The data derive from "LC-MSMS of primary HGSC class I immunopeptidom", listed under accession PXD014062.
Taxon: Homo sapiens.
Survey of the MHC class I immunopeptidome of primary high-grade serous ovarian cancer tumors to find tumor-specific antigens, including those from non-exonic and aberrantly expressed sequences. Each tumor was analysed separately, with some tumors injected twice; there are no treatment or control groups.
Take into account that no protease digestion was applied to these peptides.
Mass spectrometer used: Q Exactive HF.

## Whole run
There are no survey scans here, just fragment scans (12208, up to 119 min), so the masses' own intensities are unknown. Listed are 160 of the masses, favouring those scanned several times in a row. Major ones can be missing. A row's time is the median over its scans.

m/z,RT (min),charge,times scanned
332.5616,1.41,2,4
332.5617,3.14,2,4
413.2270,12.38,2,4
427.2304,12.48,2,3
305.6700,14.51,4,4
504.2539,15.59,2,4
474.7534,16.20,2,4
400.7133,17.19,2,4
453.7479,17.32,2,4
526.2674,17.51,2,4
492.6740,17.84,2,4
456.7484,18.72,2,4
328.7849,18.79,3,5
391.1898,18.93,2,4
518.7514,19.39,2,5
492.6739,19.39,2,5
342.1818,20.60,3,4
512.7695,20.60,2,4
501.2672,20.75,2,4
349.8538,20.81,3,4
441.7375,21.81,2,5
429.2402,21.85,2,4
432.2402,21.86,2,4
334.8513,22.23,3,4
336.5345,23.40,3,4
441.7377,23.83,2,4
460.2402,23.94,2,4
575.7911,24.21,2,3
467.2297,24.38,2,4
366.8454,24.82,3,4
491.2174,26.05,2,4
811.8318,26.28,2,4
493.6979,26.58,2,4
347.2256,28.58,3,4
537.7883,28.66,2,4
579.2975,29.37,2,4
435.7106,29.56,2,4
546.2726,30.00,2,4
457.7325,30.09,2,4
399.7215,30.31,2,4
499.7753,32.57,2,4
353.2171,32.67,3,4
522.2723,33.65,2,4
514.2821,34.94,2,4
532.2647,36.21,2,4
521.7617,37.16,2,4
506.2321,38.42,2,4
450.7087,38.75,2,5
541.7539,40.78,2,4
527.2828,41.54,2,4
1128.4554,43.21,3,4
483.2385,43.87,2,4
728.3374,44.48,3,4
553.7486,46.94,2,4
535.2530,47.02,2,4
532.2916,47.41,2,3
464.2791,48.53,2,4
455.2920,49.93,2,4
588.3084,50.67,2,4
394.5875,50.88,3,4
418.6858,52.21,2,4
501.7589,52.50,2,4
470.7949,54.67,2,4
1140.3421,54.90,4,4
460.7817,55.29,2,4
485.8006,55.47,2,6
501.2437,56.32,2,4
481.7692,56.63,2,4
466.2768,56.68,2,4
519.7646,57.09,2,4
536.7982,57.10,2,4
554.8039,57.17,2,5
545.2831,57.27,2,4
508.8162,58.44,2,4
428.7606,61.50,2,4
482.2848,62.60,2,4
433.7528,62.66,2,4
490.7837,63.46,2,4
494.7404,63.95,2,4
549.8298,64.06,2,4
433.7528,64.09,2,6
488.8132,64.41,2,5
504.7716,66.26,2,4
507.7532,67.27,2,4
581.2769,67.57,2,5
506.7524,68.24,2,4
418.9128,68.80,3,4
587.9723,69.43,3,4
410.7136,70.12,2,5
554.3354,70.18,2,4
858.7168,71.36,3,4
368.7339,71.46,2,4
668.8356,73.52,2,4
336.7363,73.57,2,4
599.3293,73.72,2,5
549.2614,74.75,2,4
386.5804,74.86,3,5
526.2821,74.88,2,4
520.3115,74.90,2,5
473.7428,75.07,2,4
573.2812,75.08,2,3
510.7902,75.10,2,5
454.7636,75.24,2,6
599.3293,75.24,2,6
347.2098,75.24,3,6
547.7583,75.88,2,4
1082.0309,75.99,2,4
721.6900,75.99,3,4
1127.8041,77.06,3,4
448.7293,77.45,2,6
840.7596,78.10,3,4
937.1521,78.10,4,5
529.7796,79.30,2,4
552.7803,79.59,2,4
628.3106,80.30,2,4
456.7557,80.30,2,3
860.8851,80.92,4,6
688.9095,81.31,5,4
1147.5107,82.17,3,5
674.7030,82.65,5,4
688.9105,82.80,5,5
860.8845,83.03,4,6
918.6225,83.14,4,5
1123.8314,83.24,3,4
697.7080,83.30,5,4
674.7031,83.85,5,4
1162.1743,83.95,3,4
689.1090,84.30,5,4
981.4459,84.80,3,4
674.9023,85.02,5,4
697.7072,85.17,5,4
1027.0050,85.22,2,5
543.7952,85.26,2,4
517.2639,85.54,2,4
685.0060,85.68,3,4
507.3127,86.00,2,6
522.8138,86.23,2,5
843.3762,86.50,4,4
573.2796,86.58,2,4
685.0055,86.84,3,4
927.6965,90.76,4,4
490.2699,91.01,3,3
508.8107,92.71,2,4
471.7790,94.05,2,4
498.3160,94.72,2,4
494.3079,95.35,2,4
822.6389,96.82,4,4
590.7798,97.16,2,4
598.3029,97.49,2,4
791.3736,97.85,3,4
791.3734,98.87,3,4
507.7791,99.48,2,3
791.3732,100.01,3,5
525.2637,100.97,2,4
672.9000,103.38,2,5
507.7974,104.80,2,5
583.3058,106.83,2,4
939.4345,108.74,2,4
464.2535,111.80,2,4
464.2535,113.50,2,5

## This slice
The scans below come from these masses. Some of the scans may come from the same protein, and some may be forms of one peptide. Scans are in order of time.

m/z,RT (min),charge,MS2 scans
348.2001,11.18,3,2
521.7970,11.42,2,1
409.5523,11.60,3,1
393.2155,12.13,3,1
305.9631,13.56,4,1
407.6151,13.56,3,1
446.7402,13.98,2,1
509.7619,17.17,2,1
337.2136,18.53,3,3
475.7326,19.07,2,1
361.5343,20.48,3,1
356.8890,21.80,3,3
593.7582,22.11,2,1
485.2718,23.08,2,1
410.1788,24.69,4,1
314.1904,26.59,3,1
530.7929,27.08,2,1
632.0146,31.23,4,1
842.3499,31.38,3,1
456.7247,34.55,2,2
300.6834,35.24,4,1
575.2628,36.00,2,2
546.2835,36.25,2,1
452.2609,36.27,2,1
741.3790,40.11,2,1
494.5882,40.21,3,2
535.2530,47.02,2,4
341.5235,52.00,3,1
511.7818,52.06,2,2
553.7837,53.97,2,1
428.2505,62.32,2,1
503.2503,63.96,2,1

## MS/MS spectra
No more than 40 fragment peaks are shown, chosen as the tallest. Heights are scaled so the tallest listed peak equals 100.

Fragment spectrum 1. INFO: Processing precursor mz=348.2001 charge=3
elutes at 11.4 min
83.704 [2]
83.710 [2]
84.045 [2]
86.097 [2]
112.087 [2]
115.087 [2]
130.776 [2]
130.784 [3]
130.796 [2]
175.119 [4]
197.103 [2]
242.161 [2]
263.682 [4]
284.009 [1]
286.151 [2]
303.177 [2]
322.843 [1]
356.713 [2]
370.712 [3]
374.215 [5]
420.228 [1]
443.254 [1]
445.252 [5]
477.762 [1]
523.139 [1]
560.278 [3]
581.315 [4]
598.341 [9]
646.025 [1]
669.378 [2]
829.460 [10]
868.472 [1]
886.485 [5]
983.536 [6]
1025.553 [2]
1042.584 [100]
Potential peptides: {"GRLRDAAQR": "99%"}
Peak identities: 84.045: Imm-Q-NH3, 86.097: Imm-L/I, 112.087: Imm-R-NH3, 175.119: y1, 197.103: b2-NH3, 242.161: b4++, 286.151: y2-NH3, 303.177: y2, 370.712: b7++, 374.215: y3, 445.252: y4, 560.278: y5, 581.315: b5-NH3, 598.341: b5, 669.378: b6, 829.460: y7, 868.472: b8, 1042.584: p

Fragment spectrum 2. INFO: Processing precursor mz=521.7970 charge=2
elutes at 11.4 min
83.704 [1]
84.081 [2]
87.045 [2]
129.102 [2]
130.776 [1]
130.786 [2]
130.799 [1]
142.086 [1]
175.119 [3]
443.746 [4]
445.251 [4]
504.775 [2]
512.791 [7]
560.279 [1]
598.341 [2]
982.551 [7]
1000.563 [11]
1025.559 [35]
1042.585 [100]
The same neutral mass as scan 1, in a different charge state and at about the same time. Recurring here: scan 1's b5, y1, y4 and y5.
Potential peptides: {"GRLRDAAQR": "90%"}
Peak identities: 175.119: y1, 445.251: y4, 512.791: p-H2O++, 560.279: y5, 598.341: b5, 1042.585: p

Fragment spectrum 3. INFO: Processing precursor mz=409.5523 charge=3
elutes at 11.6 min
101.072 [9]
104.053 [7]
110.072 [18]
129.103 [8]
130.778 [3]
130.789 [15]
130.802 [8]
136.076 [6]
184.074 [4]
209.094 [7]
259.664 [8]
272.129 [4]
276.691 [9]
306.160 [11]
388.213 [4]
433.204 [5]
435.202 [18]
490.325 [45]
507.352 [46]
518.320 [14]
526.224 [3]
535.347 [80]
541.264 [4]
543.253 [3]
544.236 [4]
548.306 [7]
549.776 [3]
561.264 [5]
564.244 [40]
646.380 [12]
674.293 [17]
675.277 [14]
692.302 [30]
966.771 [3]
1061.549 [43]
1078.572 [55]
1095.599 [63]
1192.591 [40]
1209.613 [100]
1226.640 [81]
Potential peptides: {"KRLHQEERM": "99%"}
Peak identities: 101.072: Imm-Q, 104.053: Imm-M, 110.072: Imm-H, 259.664: b4-NH3++, 306.160: y2, 388.213: b6-NH3++, 435.202: y3, 507.352: a4, 518.320: b4-NH3, 535.347: b4, 541.264: y8-NH3++, 543.253: int QEER, 549.776: y8++, 564.244: y4, 646.380: b5-NH3, 674.293: y5-H2O, 675.277: y5-NH3, 692.302: y5, 1226.640: p

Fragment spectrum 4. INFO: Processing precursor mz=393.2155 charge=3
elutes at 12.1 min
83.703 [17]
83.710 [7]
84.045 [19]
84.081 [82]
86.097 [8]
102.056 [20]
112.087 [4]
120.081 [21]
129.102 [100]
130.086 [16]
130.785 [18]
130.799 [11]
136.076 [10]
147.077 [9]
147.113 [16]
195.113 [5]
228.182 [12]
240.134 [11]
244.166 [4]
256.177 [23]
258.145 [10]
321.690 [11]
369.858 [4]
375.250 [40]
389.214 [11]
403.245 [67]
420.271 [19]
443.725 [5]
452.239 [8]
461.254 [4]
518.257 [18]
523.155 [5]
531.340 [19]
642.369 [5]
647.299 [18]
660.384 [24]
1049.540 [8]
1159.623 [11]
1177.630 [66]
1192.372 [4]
Potential peptides: {"RVFKEENQK": "99%"}
Peak identities: 84.045: Imm-E-H2O, 84.081: Imm-K-NH3, 102.056: Imm-E, 112.087: Imm-R-NH3, 120.081: Imm-F, 129.102: y1-H2O, 130.086: y1-NH3, 147.113: y1, 195.113: y3++, 228.182: a2, 256.177: b2, 258.145: y2-NH3, 321.690: b5-H2O++, 375.250: a3, 389.214: y3, 403.245: b3, 443.725: b7-NH3++, 452.239: b7++, 518.257: y4, 531.340: b4, 642.369: b5-H2O, 647.299: y5, 660.384: b5, 1177.630: p

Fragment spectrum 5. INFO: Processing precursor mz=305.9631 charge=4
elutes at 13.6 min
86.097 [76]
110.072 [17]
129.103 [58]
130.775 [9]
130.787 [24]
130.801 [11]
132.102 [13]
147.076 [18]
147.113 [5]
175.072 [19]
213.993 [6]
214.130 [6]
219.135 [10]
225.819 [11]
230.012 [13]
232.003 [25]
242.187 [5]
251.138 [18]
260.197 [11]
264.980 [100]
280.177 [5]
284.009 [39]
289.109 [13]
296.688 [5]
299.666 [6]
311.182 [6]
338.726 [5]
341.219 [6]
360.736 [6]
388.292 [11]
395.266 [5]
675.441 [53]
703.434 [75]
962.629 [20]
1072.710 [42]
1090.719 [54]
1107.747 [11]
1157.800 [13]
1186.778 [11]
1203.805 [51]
Potential peptides: {"KRAKVHIKKL": "90%"}
Peak identities: 86.097: Imm-L/I, 110.072: Imm-H, 132.102: y1, 242.187: y2-H2O, 260.197: y2, 360.736: b6++, 388.292: y3, 703.434: b6-NH3, 1072.710: b9-NH3

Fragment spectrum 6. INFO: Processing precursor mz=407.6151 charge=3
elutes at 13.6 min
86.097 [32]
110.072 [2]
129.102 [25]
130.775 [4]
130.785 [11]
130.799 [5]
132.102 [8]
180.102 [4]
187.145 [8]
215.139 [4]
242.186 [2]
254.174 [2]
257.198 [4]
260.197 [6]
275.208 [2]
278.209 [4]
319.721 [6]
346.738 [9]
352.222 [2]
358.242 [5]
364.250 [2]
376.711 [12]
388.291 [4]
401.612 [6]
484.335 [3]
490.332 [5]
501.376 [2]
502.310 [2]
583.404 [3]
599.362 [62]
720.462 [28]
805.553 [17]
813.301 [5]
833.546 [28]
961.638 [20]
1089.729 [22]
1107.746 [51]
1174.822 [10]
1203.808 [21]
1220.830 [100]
Same neutral mass as scan 5, in a different charge state and at about the same time. Shared peaks include scan 5's y1, y2 and y3.
Potential peptides: {"KRAKVHIKKL": "99%"}
Peak identities: 86.097: Imm-L/I, 110.072: Imm-H, 132.102: y1, 242.186: y2-H2O, 260.197: y2, 319.721: y5++, 352.222: b6-NH3++, 388.291: y3, 401.612: p-H2O+++, 484.335: b4, 501.376: y4, 583.404: b5, 720.462: b6, 805.553: a7, 833.546: b7, 961.638: b8, 1089.729: b9, 1220.830: p

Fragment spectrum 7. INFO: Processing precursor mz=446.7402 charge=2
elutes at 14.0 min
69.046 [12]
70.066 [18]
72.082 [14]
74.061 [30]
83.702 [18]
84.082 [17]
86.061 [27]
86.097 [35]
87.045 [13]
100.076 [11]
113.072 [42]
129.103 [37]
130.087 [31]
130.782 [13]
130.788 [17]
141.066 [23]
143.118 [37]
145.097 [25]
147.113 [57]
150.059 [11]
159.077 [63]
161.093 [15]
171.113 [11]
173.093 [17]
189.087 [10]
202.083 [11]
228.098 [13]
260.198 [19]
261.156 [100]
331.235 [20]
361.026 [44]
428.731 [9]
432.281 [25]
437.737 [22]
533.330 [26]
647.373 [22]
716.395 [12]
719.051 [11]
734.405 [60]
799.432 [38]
Potential peptides: {"GTSNTTAIK": "99%"}
Peak identities: 74.061: Imm-T, 84.082: Imm-K-NH3, 86.097: Imm-L/I, 129.103: y1-H2O, 130.087: y1-NH3, 141.066: b2-H2O, 145.097: int TA-CO, 147.113: y1, 159.077: b2, 161.093: int TS-CO, 173.093: int TA, 189.087: int TS, 202.083: int SN, 228.098: b3-H2O, 260.198: y2, 331.235: y3, 432.281: y4, 437.737: p-H2O++, 533.330: y5, 647.373: y6, 716.395: y7-H2O, 734.405: y7

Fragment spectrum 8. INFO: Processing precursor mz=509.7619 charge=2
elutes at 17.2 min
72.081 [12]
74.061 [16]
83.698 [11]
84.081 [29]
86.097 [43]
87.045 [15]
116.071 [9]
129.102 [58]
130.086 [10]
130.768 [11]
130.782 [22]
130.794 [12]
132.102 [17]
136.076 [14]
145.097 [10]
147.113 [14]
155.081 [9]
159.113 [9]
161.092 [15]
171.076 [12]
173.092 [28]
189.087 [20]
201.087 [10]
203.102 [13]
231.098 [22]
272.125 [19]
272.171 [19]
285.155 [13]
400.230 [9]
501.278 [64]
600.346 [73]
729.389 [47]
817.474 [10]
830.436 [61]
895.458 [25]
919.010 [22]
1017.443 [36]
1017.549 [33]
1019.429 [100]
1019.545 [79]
Potential peptides: {"STTEVTQPR": "99%"}
Peak identities: 72.081: Imm-V, 74.061: Imm-T, 161.092: a2, 171.076: b2-H2O, 189.087: b2, 272.125: b3-H2O, 272.171: y2, 400.230: y3, 501.278: y4, 600.346: y5, 729.389: y6, 830.436: y7

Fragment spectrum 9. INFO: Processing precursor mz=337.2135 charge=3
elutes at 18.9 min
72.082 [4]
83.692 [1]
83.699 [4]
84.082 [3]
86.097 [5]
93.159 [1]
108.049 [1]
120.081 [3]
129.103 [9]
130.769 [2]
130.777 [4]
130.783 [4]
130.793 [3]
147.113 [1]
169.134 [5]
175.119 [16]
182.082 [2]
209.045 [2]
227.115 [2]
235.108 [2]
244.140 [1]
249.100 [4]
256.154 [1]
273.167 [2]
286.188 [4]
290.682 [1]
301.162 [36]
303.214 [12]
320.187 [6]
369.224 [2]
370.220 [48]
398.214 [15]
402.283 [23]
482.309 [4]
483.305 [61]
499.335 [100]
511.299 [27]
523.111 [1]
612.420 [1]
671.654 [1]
Potential peptides: {"SRGPLPVKR": "99%"}
Peak identities: 72.082: Imm-V, 84.082: Imm-K-NH3, 86.097: Imm-L/I, 175.119: y1, 227.115: b2-NH3, 244.140: b2, 256.154: b5++, 273.167: a3, 286.188: y2-NH3, 301.162: b3, 303.214: y2, 370.220: a4, 398.214: b4, 402.283: y3, 482.309: y4-NH3, 483.305: a5, 499.335: y4, 511.299: b5, 612.420: y5

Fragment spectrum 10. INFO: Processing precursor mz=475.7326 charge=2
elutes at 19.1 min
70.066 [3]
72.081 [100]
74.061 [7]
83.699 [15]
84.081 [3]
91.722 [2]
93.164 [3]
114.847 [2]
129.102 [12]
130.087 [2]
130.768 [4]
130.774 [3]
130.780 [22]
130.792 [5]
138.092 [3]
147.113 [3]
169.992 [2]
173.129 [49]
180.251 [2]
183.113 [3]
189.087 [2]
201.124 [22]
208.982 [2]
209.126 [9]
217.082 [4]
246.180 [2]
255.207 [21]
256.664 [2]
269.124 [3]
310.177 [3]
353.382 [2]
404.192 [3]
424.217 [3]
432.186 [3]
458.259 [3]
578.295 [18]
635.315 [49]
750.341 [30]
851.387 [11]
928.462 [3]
Potential peptides: {"VTDGPGNYK": "99%"}
Peak identities: 70.066: Imm-P, 72.081: Imm-V, 74.061: Imm-T, 84.081: Imm-K-NH3, 129.102: y1-H2O, 130.087: y1-NH3, 147.113: y1, 173.129: a2, 183.113: b2-H2O, 189.087: int TD-CO, 201.124: b2, 217.082: int TD, 269.124: int PGN, 310.177: y2, 424.217: y3, 432.186: int PGNY, 578.295: y5, 635.315: y6, 750.341: y7, 851.387: y8

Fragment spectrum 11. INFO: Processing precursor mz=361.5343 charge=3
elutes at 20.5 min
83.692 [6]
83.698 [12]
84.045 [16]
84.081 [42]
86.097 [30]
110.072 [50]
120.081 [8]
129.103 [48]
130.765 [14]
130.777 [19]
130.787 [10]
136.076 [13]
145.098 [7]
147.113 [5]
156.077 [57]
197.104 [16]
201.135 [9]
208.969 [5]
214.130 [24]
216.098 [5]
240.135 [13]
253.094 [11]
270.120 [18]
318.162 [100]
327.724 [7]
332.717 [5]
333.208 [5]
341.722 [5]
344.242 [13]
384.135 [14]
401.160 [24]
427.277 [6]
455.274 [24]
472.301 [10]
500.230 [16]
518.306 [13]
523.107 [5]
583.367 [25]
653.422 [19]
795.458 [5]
Potential peptides: {"GRLQKVMNH": "99%"}
Peak identities: 84.045: Imm-Q-NH3, 84.081: Imm-K-NH3, 86.097: Imm-L/I, 110.072: Imm-H, 156.077: y1, 197.104: b2-NH3, 214.130: b2, 253.094: y2-NH3, 270.120: y2, 332.717: b6-H2O++, 333.208: b6-NH3++, 341.722: b6++, 384.135: y3-NH3, 401.160: y3, 427.277: a4, 455.274: b4, 500.230: y4, 583.367: b5

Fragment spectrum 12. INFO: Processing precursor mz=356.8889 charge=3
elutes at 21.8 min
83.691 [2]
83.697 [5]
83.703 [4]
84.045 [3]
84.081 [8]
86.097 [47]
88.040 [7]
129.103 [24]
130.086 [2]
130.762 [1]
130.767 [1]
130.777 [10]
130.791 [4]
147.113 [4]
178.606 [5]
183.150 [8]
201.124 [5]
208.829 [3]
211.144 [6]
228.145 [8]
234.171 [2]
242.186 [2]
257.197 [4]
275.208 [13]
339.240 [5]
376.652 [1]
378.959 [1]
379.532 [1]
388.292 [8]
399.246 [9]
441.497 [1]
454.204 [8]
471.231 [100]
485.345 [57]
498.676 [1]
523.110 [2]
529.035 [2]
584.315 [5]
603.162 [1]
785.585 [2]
Potential peptides: {"RAQDLPLKK": "99%"}
Peak identities: 84.045: Imm-Q-NH3, 84.081: Imm-K-NH3, 86.097: Imm-L/I, 88.040: Imm-D, 129.103: y1-H2O, 130.086: y1-NH3, 147.113: y1, 178.606: b3++, 183.150: int LP-CO, 211.144: int LP, 228.145: b2, 242.186: int LK, 257.197: y2-H2O, 275.208: y2, 339.240: int PLK, 388.292: y3, 454.204: b4-NH3, 471.231: b4, 485.345: y4, 584.315: b5

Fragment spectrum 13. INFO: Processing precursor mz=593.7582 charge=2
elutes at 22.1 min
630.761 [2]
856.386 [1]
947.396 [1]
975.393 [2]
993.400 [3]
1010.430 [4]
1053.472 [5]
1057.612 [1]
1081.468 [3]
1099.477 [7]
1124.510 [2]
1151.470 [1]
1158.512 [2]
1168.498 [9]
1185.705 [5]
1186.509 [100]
Potential peptides: none found

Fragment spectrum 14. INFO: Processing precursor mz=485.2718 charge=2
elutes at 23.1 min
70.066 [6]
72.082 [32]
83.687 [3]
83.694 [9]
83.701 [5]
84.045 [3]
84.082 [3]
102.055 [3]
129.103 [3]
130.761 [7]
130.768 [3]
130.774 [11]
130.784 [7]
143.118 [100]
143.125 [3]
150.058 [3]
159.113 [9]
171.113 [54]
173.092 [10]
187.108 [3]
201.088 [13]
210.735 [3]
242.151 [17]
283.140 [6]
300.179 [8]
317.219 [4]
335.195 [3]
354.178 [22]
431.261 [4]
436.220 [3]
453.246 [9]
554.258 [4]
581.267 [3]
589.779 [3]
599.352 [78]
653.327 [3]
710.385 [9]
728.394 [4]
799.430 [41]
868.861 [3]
Potential peptides: {"AVAEPANAVK": "99%"}
Peak identities: 70.066: Imm-P, 72.082: Imm-V, 84.045: Imm-E-H2O, 84.082: Imm-K-NH3, 102.055: Imm-E, 129.103: y1-H2O, 143.118: a2, 171.113: b2, 173.092: int AE-CO, 201.088: int AE, 242.151: b3, 283.140: int PAN, 300.179: y6++, 317.219: y3, 354.178: int PANA, 431.261: y4, 453.246: int PANAV, 599.352: y6, 653.327: b7, 710.385: y7-H2O, 728.394: y7, 799.430: y8

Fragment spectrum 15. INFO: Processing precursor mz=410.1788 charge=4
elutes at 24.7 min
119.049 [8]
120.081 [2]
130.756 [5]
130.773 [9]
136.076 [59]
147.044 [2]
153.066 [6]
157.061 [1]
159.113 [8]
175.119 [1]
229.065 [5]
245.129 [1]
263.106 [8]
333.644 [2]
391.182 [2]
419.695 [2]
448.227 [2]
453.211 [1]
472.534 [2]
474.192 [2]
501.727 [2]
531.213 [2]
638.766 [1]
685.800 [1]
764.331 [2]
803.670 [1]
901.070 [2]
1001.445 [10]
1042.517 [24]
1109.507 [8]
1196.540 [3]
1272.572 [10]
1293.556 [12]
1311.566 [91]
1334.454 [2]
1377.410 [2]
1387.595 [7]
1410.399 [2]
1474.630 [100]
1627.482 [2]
Potential peptides: {"YSDRDGYGRDRDY": "99%"}
Peak identities: 136.076: Imm-Y, 391.182: y6++, 453.211: y3, 474.192: int SDRD, 764.331: y6-NH3, 1001.445: y8, 1272.572: y10, 1387.595: y11, 1474.630: y12

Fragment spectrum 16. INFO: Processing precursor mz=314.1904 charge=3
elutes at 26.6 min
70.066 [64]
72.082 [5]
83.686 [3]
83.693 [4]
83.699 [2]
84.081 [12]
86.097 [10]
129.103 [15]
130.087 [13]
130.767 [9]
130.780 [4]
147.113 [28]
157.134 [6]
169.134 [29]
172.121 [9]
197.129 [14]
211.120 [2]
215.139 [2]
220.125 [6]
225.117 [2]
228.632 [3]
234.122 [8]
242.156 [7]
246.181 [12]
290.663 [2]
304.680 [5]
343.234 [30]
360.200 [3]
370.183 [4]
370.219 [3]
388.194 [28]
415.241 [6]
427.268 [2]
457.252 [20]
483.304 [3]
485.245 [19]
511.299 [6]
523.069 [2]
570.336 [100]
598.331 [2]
Potential peptides: {"SSRGPLPVK": "99%"}
Peak identities: 70.066: Imm-P, 72.082: Imm-V, 84.081: Imm-K-NH3, 86.097: Imm-L/I, 129.103: y1-H2O, 130.087: y1-NH3, 147.113: y1, 169.134: int PV-CO, 172.121: y3++, 197.129: int PV, 234.122: b5-H2O++, 246.181: y2, 290.663: b6-H2O++, 343.234: y3, 360.200: a4, 370.183: b4-H2O, 388.194: b4, 427.268: y8++, 457.252: a5, 485.245: b5, 570.336: a6, 598.331: b6

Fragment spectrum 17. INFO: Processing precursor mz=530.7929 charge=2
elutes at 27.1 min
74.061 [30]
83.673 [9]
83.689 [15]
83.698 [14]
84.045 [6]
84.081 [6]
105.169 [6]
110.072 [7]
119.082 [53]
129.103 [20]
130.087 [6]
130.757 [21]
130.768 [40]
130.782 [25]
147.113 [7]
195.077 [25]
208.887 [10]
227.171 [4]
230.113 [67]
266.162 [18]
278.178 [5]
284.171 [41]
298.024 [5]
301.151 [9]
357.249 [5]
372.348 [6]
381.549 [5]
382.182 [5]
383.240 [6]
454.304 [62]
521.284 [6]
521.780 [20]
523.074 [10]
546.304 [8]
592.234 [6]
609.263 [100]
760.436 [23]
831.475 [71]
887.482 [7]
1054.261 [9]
Potential peptides: {"TQATIYVHK": "99%"}
Peak identities: 74.061: a1, 84.045: Imm-Q-NH3, 84.081: Imm-K-NH3, 110.072: Imm-H, 129.103: y1-H2O, 130.087: y1-NH3, 147.113: y1, 230.113: b2, 266.162: y2-H2O, 284.171: y2, 301.151: b3, 383.240: y3, 546.304: y4, 760.436: y6, 831.475: y7

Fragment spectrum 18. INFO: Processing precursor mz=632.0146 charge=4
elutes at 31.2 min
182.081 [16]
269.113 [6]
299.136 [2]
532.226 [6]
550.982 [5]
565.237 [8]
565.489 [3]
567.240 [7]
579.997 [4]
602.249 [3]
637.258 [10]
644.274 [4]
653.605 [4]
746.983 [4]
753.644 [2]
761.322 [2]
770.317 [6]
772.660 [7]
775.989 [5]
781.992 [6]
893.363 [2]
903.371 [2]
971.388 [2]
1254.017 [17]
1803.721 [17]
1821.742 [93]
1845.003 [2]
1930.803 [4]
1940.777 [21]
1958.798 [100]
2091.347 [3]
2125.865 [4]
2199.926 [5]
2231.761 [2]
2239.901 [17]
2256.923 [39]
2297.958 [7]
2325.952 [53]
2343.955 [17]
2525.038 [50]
Potential peptides: {"YSDRDGYGRDRDYSDHPSGGSY": "90%"}
Peak identities: 182.081: y1, 269.113: y2, 299.136: int PSGG, 567.240: y6, 637.258: b5, 653.605: b16+++, 781.992: b21+++, 971.388: b16-NH3++, 1803.721: b15-H2O, 1821.742: b15, 1930.803: a16, 1940.777: b16-H2O, 1958.798: b16, 2125.865: b18-NH3, 2239.901: b20-NH3, 2256.923: b20, 2325.952: b21-H2O, 2343.955: b21, 2525.038: p

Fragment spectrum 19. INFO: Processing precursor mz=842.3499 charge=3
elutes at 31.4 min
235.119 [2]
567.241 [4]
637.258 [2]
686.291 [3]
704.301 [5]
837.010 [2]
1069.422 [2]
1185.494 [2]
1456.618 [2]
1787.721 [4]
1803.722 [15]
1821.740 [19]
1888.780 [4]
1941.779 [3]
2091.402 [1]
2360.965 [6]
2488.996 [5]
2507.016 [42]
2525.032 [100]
Same neutral mass as scan 18, at another charge and at about the same time. Shared peaks include that scan's b5, b15 and y6.
Potential peptides: {"YSDRDGYGRDRDYSDHPSGGSY": "60%", "none of these": "40%"}
Peak identities: 567.241: y6, 637.258: b5, 686.291: y7-H2O, 704.301: y7, 1069.422: y10, 1185.494: b10, 1456.618: b12, 1803.722: b15-H2O, 1821.740: b15, 1888.780: y17, 1941.779: b16-NH3, 2525.032: p

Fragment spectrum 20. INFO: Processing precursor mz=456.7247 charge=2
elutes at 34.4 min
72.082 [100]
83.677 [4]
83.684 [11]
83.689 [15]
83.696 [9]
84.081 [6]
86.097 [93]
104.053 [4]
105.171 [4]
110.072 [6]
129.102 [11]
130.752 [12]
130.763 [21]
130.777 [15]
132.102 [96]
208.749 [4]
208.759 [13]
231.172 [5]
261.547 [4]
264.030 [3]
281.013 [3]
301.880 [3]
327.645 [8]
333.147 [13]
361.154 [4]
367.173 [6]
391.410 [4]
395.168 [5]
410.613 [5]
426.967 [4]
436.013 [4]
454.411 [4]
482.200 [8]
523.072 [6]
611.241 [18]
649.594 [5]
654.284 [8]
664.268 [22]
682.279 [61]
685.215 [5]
Potential peptides: {"TAGHDEAVL": "99%"}
Peak identities: 72.082: Imm-V, 86.097: Imm-L/I, 110.072: Imm-H, 132.102: y1, 231.172: y2, 367.173: b4, 482.200: b5, 611.241: b6, 654.284: a7, 664.268: b7-H2O, 682.279: b7

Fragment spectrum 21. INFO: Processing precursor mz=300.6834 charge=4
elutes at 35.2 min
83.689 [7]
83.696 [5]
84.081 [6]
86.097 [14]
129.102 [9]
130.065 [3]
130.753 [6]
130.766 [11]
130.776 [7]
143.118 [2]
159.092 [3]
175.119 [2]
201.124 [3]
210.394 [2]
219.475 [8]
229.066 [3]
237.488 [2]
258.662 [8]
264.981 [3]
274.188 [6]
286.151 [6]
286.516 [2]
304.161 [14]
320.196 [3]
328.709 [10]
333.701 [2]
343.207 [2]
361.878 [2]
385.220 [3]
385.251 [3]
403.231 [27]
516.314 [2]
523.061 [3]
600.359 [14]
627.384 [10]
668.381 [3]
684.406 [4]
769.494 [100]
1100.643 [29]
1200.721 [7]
Potential peptides: {"RRWKGLERV": "99%"}
Peak identities: 84.081: Imm-K-NH3, 86.097: Imm-L/I, 159.092: Imm-W, 258.662: y4++, 274.188: y2, 333.701: b5-H2O++, 385.220: y3-H2O, 403.231: y3, 516.314: y4, 600.359: p++, 627.384: b4, 684.406: b5

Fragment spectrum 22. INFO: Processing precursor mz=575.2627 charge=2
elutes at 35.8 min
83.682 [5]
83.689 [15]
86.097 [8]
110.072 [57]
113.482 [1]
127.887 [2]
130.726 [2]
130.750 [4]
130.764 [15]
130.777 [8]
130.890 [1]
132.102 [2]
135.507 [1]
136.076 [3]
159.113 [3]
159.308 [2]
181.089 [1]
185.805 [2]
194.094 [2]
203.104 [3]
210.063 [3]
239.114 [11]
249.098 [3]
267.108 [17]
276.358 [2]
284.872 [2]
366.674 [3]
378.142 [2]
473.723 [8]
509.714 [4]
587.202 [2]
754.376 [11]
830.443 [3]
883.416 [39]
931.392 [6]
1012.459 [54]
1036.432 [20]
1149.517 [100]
Potential peptides: {"HEESREYSL": "99%"}
Peak identities: 86.097: Imm-L/I, 110.072: Imm-H, 132.102: y1, 136.076: Imm-Y, 239.114: a2, 249.098: b2-H2O, 267.108: b2, 378.142: b3-H2O, 509.714: b8++, 754.376: y6, 883.416: y7, 931.392: b7, 1012.459: y8, 1149.517: p

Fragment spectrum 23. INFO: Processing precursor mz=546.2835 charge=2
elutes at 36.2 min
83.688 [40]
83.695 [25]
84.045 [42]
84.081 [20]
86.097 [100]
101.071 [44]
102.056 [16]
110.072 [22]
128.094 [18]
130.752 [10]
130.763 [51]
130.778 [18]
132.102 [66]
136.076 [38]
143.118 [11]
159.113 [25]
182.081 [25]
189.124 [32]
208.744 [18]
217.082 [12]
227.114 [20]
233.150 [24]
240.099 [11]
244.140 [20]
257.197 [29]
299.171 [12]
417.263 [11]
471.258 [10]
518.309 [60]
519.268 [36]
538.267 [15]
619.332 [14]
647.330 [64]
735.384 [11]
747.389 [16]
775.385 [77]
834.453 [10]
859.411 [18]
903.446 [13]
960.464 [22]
Potential peptides: {"SRFQQQQGL": "99%"}
Peak identities: 84.045: Imm-Q-NH3, 86.097: Imm-L/I, 101.071: Imm-Q, 132.102: y1, 189.124: y2, 227.114: b2-NH3, 244.140: b2, 299.171: y3-H2O, 519.268: b4, 619.332: a5, 647.330: b5, 747.389: a6, 775.385: b6, 903.446: b7, 960.464: b8

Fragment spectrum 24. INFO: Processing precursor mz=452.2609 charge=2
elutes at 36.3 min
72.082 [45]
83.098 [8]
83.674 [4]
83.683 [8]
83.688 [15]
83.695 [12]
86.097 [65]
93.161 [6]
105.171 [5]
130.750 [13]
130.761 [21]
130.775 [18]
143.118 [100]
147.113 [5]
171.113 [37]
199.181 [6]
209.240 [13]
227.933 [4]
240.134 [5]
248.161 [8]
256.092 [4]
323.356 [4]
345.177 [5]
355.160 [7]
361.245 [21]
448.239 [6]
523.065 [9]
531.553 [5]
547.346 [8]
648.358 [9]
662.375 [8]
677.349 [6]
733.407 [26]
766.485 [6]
Potential peptides: {"AVADSVLTK": "98%"}
Peak identities: 72.082: Imm-V, 86.097: Imm-L/I, 143.118: a2, 147.113: y1, 171.113: b2, 248.161: y2, 361.245: y3, 547.346: y5, 662.375: y6, 733.407: y7

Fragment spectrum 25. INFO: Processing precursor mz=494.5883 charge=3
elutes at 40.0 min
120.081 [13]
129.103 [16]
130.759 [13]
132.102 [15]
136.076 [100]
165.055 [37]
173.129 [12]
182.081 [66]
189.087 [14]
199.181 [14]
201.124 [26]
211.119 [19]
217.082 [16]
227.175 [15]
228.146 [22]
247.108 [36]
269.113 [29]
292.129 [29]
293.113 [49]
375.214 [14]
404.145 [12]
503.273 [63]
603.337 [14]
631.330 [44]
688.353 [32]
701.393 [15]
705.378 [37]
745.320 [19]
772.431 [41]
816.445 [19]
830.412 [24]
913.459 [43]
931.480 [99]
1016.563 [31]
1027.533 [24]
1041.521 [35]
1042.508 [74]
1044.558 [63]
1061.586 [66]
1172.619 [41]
Potential peptides: {"ARFQQGKDLQQY": "99%"}
Peak identities: 120.081: Imm-F, 136.076: Imm-Y, 182.081: y1, 211.119: b2-NH3, 228.146: b2, 292.129: y2-H2O, 293.113: y2-NH3, 375.214: b3, 503.273: b4, 603.337: a5, 631.330: b5, 688.353: b6, 816.445: b7, 913.459: b8-H2O, 931.480: b8, 1016.563: a9, 1027.533: b9-NH3, 1044.558: b9, 1172.619: b10

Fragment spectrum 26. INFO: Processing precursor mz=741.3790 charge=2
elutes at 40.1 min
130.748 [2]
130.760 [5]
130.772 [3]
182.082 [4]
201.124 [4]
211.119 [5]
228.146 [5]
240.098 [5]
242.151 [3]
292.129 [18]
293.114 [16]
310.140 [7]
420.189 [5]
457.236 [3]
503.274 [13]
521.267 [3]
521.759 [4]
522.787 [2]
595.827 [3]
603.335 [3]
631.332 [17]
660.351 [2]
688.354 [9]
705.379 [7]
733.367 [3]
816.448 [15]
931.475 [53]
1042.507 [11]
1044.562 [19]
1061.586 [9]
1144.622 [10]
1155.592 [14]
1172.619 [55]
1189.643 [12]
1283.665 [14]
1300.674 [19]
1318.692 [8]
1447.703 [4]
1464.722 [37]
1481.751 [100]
Same neutral mass as scan 25, in a different charge state and at about the same time. Shared peaks include that scan's b4, b5, b6, b7, b8, b9, b10 and y1.
Potential peptides: {"ARFQQGKDLQQY": "99%"}
Peak identities: 182.082: y1, 211.119: b2-NH3, 228.146: b2, 242.151: int LQ, 292.129: y2-H2O, 293.114: y2-NH3, 310.140: y2, 420.189: y3-H2O, 457.236: b8-H2O++, 503.274: b4, 522.787: b9++, 603.335: a5, 631.332: b5, 688.354: b6, 816.448: b7, 931.475: b8, 1044.562: b9, 1144.622: a10, 1155.592: b10-NH3, 1172.619: b10, 1300.674: b11, 1481.751: p

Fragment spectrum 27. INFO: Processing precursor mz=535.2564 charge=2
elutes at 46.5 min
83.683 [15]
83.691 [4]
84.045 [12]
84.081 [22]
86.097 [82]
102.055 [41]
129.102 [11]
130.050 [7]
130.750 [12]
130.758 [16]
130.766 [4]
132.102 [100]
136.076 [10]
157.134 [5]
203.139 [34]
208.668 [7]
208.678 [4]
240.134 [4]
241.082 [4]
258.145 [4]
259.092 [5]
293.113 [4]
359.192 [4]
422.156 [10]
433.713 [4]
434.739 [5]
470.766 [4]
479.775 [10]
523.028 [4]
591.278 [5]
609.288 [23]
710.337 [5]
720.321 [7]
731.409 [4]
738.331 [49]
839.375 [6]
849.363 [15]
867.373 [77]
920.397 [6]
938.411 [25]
Potential peptides: {"KETSYEEAL": "99%"}
Peak identities: 84.045: Imm-E-H2O, 84.081: Imm-K-NH3, 86.097: Imm-L/I, 102.055: Imm-E, 132.102: y1, 136.076: Imm-Y, 203.139: y2, 240.134: b2-H2O, 241.082: int EE-H2O, 258.145: b2, 259.092: int EE, 293.113: int YE, 359.192: b3, 422.156: int YEE, 591.278: b5-H2O, 609.288: b5, 710.337: a6, 720.321: b6-H2O, 738.331: b6, 839.375: a7, 849.363: b7-H2O, 867.373: b7, 920.397: b8-H2O, 938.411: b8

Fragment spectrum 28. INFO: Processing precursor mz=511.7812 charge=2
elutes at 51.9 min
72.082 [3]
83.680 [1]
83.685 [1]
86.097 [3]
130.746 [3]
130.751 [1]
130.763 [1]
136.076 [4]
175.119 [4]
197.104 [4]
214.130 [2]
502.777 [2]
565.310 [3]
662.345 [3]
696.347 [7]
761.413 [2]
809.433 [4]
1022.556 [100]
Potential peptides: {"GRIMGFVSR": "99%"}
Peak identities: 72.082: Imm-V, 86.097: Imm-L/I, 175.119: y1, 197.104: b2-NH3, 214.130: b2, 502.777: p-H2O++, 565.310: y5, 662.345: b6, 696.347: y6, 761.413: b7, 809.433: y7, 1022.556: p

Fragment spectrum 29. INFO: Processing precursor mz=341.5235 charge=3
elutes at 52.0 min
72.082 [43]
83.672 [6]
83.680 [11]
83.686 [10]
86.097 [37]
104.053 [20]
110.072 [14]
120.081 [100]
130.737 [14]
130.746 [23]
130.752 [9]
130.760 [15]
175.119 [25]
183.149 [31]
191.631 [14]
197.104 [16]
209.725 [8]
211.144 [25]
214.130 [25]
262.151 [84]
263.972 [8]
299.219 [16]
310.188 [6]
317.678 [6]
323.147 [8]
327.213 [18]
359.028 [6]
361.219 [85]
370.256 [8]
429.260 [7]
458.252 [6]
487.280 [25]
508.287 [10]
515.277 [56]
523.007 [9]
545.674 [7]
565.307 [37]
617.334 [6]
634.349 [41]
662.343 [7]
Same neutral mass as scan 28, in a different charge state and at about the same time. Recurring here: that scan's b2, b6, y1 and y5.
Potential peptides: {"GRIMGFVSR": "99%"}
Peak identities: 72.082: Imm-V, 86.097: Imm-L/I, 104.053: Imm-M, 120.081: Imm-F, 175.119: y1, 197.104: b2-NH3, 214.130: b2, 262.151: y2, 299.219: a3, 310.188: b3-NH3, 327.213: b3, 361.219: y3, 458.252: b4, 487.280: a5, 508.287: y4, 515.277: b5, 565.307: y5, 634.349: a6, 662.343: b6

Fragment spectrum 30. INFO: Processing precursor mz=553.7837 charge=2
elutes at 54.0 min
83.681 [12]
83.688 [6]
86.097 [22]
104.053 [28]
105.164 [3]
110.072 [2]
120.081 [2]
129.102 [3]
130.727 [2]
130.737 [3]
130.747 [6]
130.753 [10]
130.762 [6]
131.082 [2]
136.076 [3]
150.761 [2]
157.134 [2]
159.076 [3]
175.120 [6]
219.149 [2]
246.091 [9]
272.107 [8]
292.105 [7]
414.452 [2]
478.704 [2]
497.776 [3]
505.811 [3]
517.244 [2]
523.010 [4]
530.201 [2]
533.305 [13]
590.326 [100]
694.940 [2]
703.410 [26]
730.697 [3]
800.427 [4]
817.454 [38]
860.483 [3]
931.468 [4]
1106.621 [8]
Potential peptides: {"GTMNLGGSLTR": "99%"}
Peak identities: 86.097: Imm-L/I, 104.053: Imm-M, 131.082: a2, 159.076: b2, 175.120: y1, 246.091: int MN, 272.107: b3-H2O, 517.244: b5, 533.305: y5, 590.326: y6, 703.410: y7, 800.427: y8-NH3, 817.454: y8, 931.468: y9-NH3

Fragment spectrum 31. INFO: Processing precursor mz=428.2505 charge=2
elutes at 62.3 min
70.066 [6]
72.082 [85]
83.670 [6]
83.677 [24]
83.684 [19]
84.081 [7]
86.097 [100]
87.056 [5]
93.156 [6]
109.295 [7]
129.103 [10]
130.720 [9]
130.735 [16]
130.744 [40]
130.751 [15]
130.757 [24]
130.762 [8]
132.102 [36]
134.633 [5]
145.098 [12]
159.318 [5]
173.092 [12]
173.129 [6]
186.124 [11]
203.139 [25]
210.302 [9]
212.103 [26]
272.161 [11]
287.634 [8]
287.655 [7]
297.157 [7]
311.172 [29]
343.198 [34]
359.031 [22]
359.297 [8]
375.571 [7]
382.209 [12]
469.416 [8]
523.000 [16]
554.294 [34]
Potential peptides: {"TAVAPNVAL": "99%"}
Peak identities: 70.066: Imm-P, 72.082: Imm-V, 86.097: Imm-L/I, 87.056: Imm-N, 132.102: y1, 145.098: a2, 173.092: b2, 203.139: y2, 212.103: int PN, 272.161: b3, 311.172: int PNV, 343.198: b4, 382.209: int VAPN, 554.294: b6

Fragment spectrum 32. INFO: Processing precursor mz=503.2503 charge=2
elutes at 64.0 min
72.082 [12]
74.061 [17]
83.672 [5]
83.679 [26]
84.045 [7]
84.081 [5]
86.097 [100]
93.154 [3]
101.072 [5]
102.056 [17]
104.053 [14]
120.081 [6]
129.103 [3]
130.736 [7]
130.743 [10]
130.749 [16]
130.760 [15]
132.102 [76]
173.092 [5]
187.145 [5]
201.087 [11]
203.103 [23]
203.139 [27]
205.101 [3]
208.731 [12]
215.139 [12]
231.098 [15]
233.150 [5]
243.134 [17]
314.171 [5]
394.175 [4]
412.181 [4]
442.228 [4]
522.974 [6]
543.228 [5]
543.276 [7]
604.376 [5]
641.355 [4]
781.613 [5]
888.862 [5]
Potential peptides: {"IEAQTMEAL": "99%"}
Peak identities: 74.061: Imm-T, 84.045: Imm-E-H2O, 86.097: Imm-L/I, 101.072: Imm-Q, 102.056: Imm-E, 104.053: Imm-M, 132.102: y1, 173.092: int EA-CO, 201.087: int EA, 203.139: y2, 215.139: a2, 243.134: b2, 314.171: b3, 442.228: b4, 543.276: b5

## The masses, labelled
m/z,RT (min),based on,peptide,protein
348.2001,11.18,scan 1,GRLRDAAQR,RNF213
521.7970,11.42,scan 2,GRLRDAAQR,RNF213
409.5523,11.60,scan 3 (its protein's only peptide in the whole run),KRLHQEERM,SEPTIN10 (rests on one peptide)
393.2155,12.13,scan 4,RVFKEENQK,BCLAF1
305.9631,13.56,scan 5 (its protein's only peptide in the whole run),KRAKVHIKKL,MXD4 (rests on one peptide)
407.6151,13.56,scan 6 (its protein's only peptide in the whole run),KRAKVHIKKL,MXD4 (rests on one peptide)
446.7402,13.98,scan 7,GTSNTTAIK,RBBP5
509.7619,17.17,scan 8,STTEVTQPR,GTF2I
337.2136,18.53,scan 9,SRGPLPVKR,RBMX (or a close relative)
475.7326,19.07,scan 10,VTDGPGNYK,ATRN
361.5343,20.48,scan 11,GRLQKVMNH,RNF213
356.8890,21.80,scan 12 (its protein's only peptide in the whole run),RAQDLPLKK,ESYT1 (rests on one peptide)
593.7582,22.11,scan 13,unlabelled,-
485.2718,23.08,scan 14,AVAEPANAVK,RNF213
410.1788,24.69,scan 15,YSDRDGYGRDRDY,RBMX
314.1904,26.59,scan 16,SSRGPLPVK,RBMX (or a close relative)
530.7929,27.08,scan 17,TQATIYVHK,USP48
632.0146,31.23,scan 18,YSDRDGYGRDRDYSDHPSGGSY,RBMX
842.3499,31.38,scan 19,YSDRDGYGRDRDYSDHPSGGSY (uncertain),"RBMX, if the peptide is right"
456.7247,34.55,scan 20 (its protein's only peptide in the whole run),TAGHDEAVL,SORCS2 (rests on one peptide)
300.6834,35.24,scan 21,RRWKGLERV,RNF213
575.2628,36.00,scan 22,HEESREYSL,RNF213
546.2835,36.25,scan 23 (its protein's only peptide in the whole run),SRFQQQQGL,PFAS (rests on one peptide)
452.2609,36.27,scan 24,AVADSVLTK,RNF213
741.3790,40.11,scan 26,ARFQQGKDLQQY,RNF213
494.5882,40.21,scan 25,ARFQQGKDLQQY,RNF213
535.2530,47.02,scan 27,KETSYEEAL,RRBP1
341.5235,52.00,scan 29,GRIMGFVSR,STAT2
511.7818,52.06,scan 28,GRIMGFVSR,STAT2
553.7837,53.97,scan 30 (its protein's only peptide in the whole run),GTMNLGGSLTR,CAPZB (rests on one peptide)
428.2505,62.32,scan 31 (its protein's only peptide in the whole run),TAVAPNVAL,SKI (rests on one peptide)
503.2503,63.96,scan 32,IEAQTMEAL,RRBP1

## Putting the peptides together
- Scans 1, 2, 11, 14, 21, 22, 24, 25 and 26: 7 peptides of E3 ubiquitin-protein ligase RNF213 (RNF213, Q63HN8). These scans cover residues 274-283, 505-513, 1083-1091, 1574-1582, 2826-2837, 4101-4109 and 4492-4500 of its 5207 residues.
- Scans 9, 15, 16 and 18: 4 peptides of RNA-binding motif protein, X chromosome (RBMX, P38159). These scans cover residues 142-151 and 260-281 of its 391 residues. 2 of the peptides could also come from a close relative. Scan 19 may belong here too.
- Scans 27 and 32: 2 peptides of Ribosome-binding protein 1 (RRBP1, Q9P2E9). These scans cover residues 34-42 and 1059-1067 of its 1410 residues.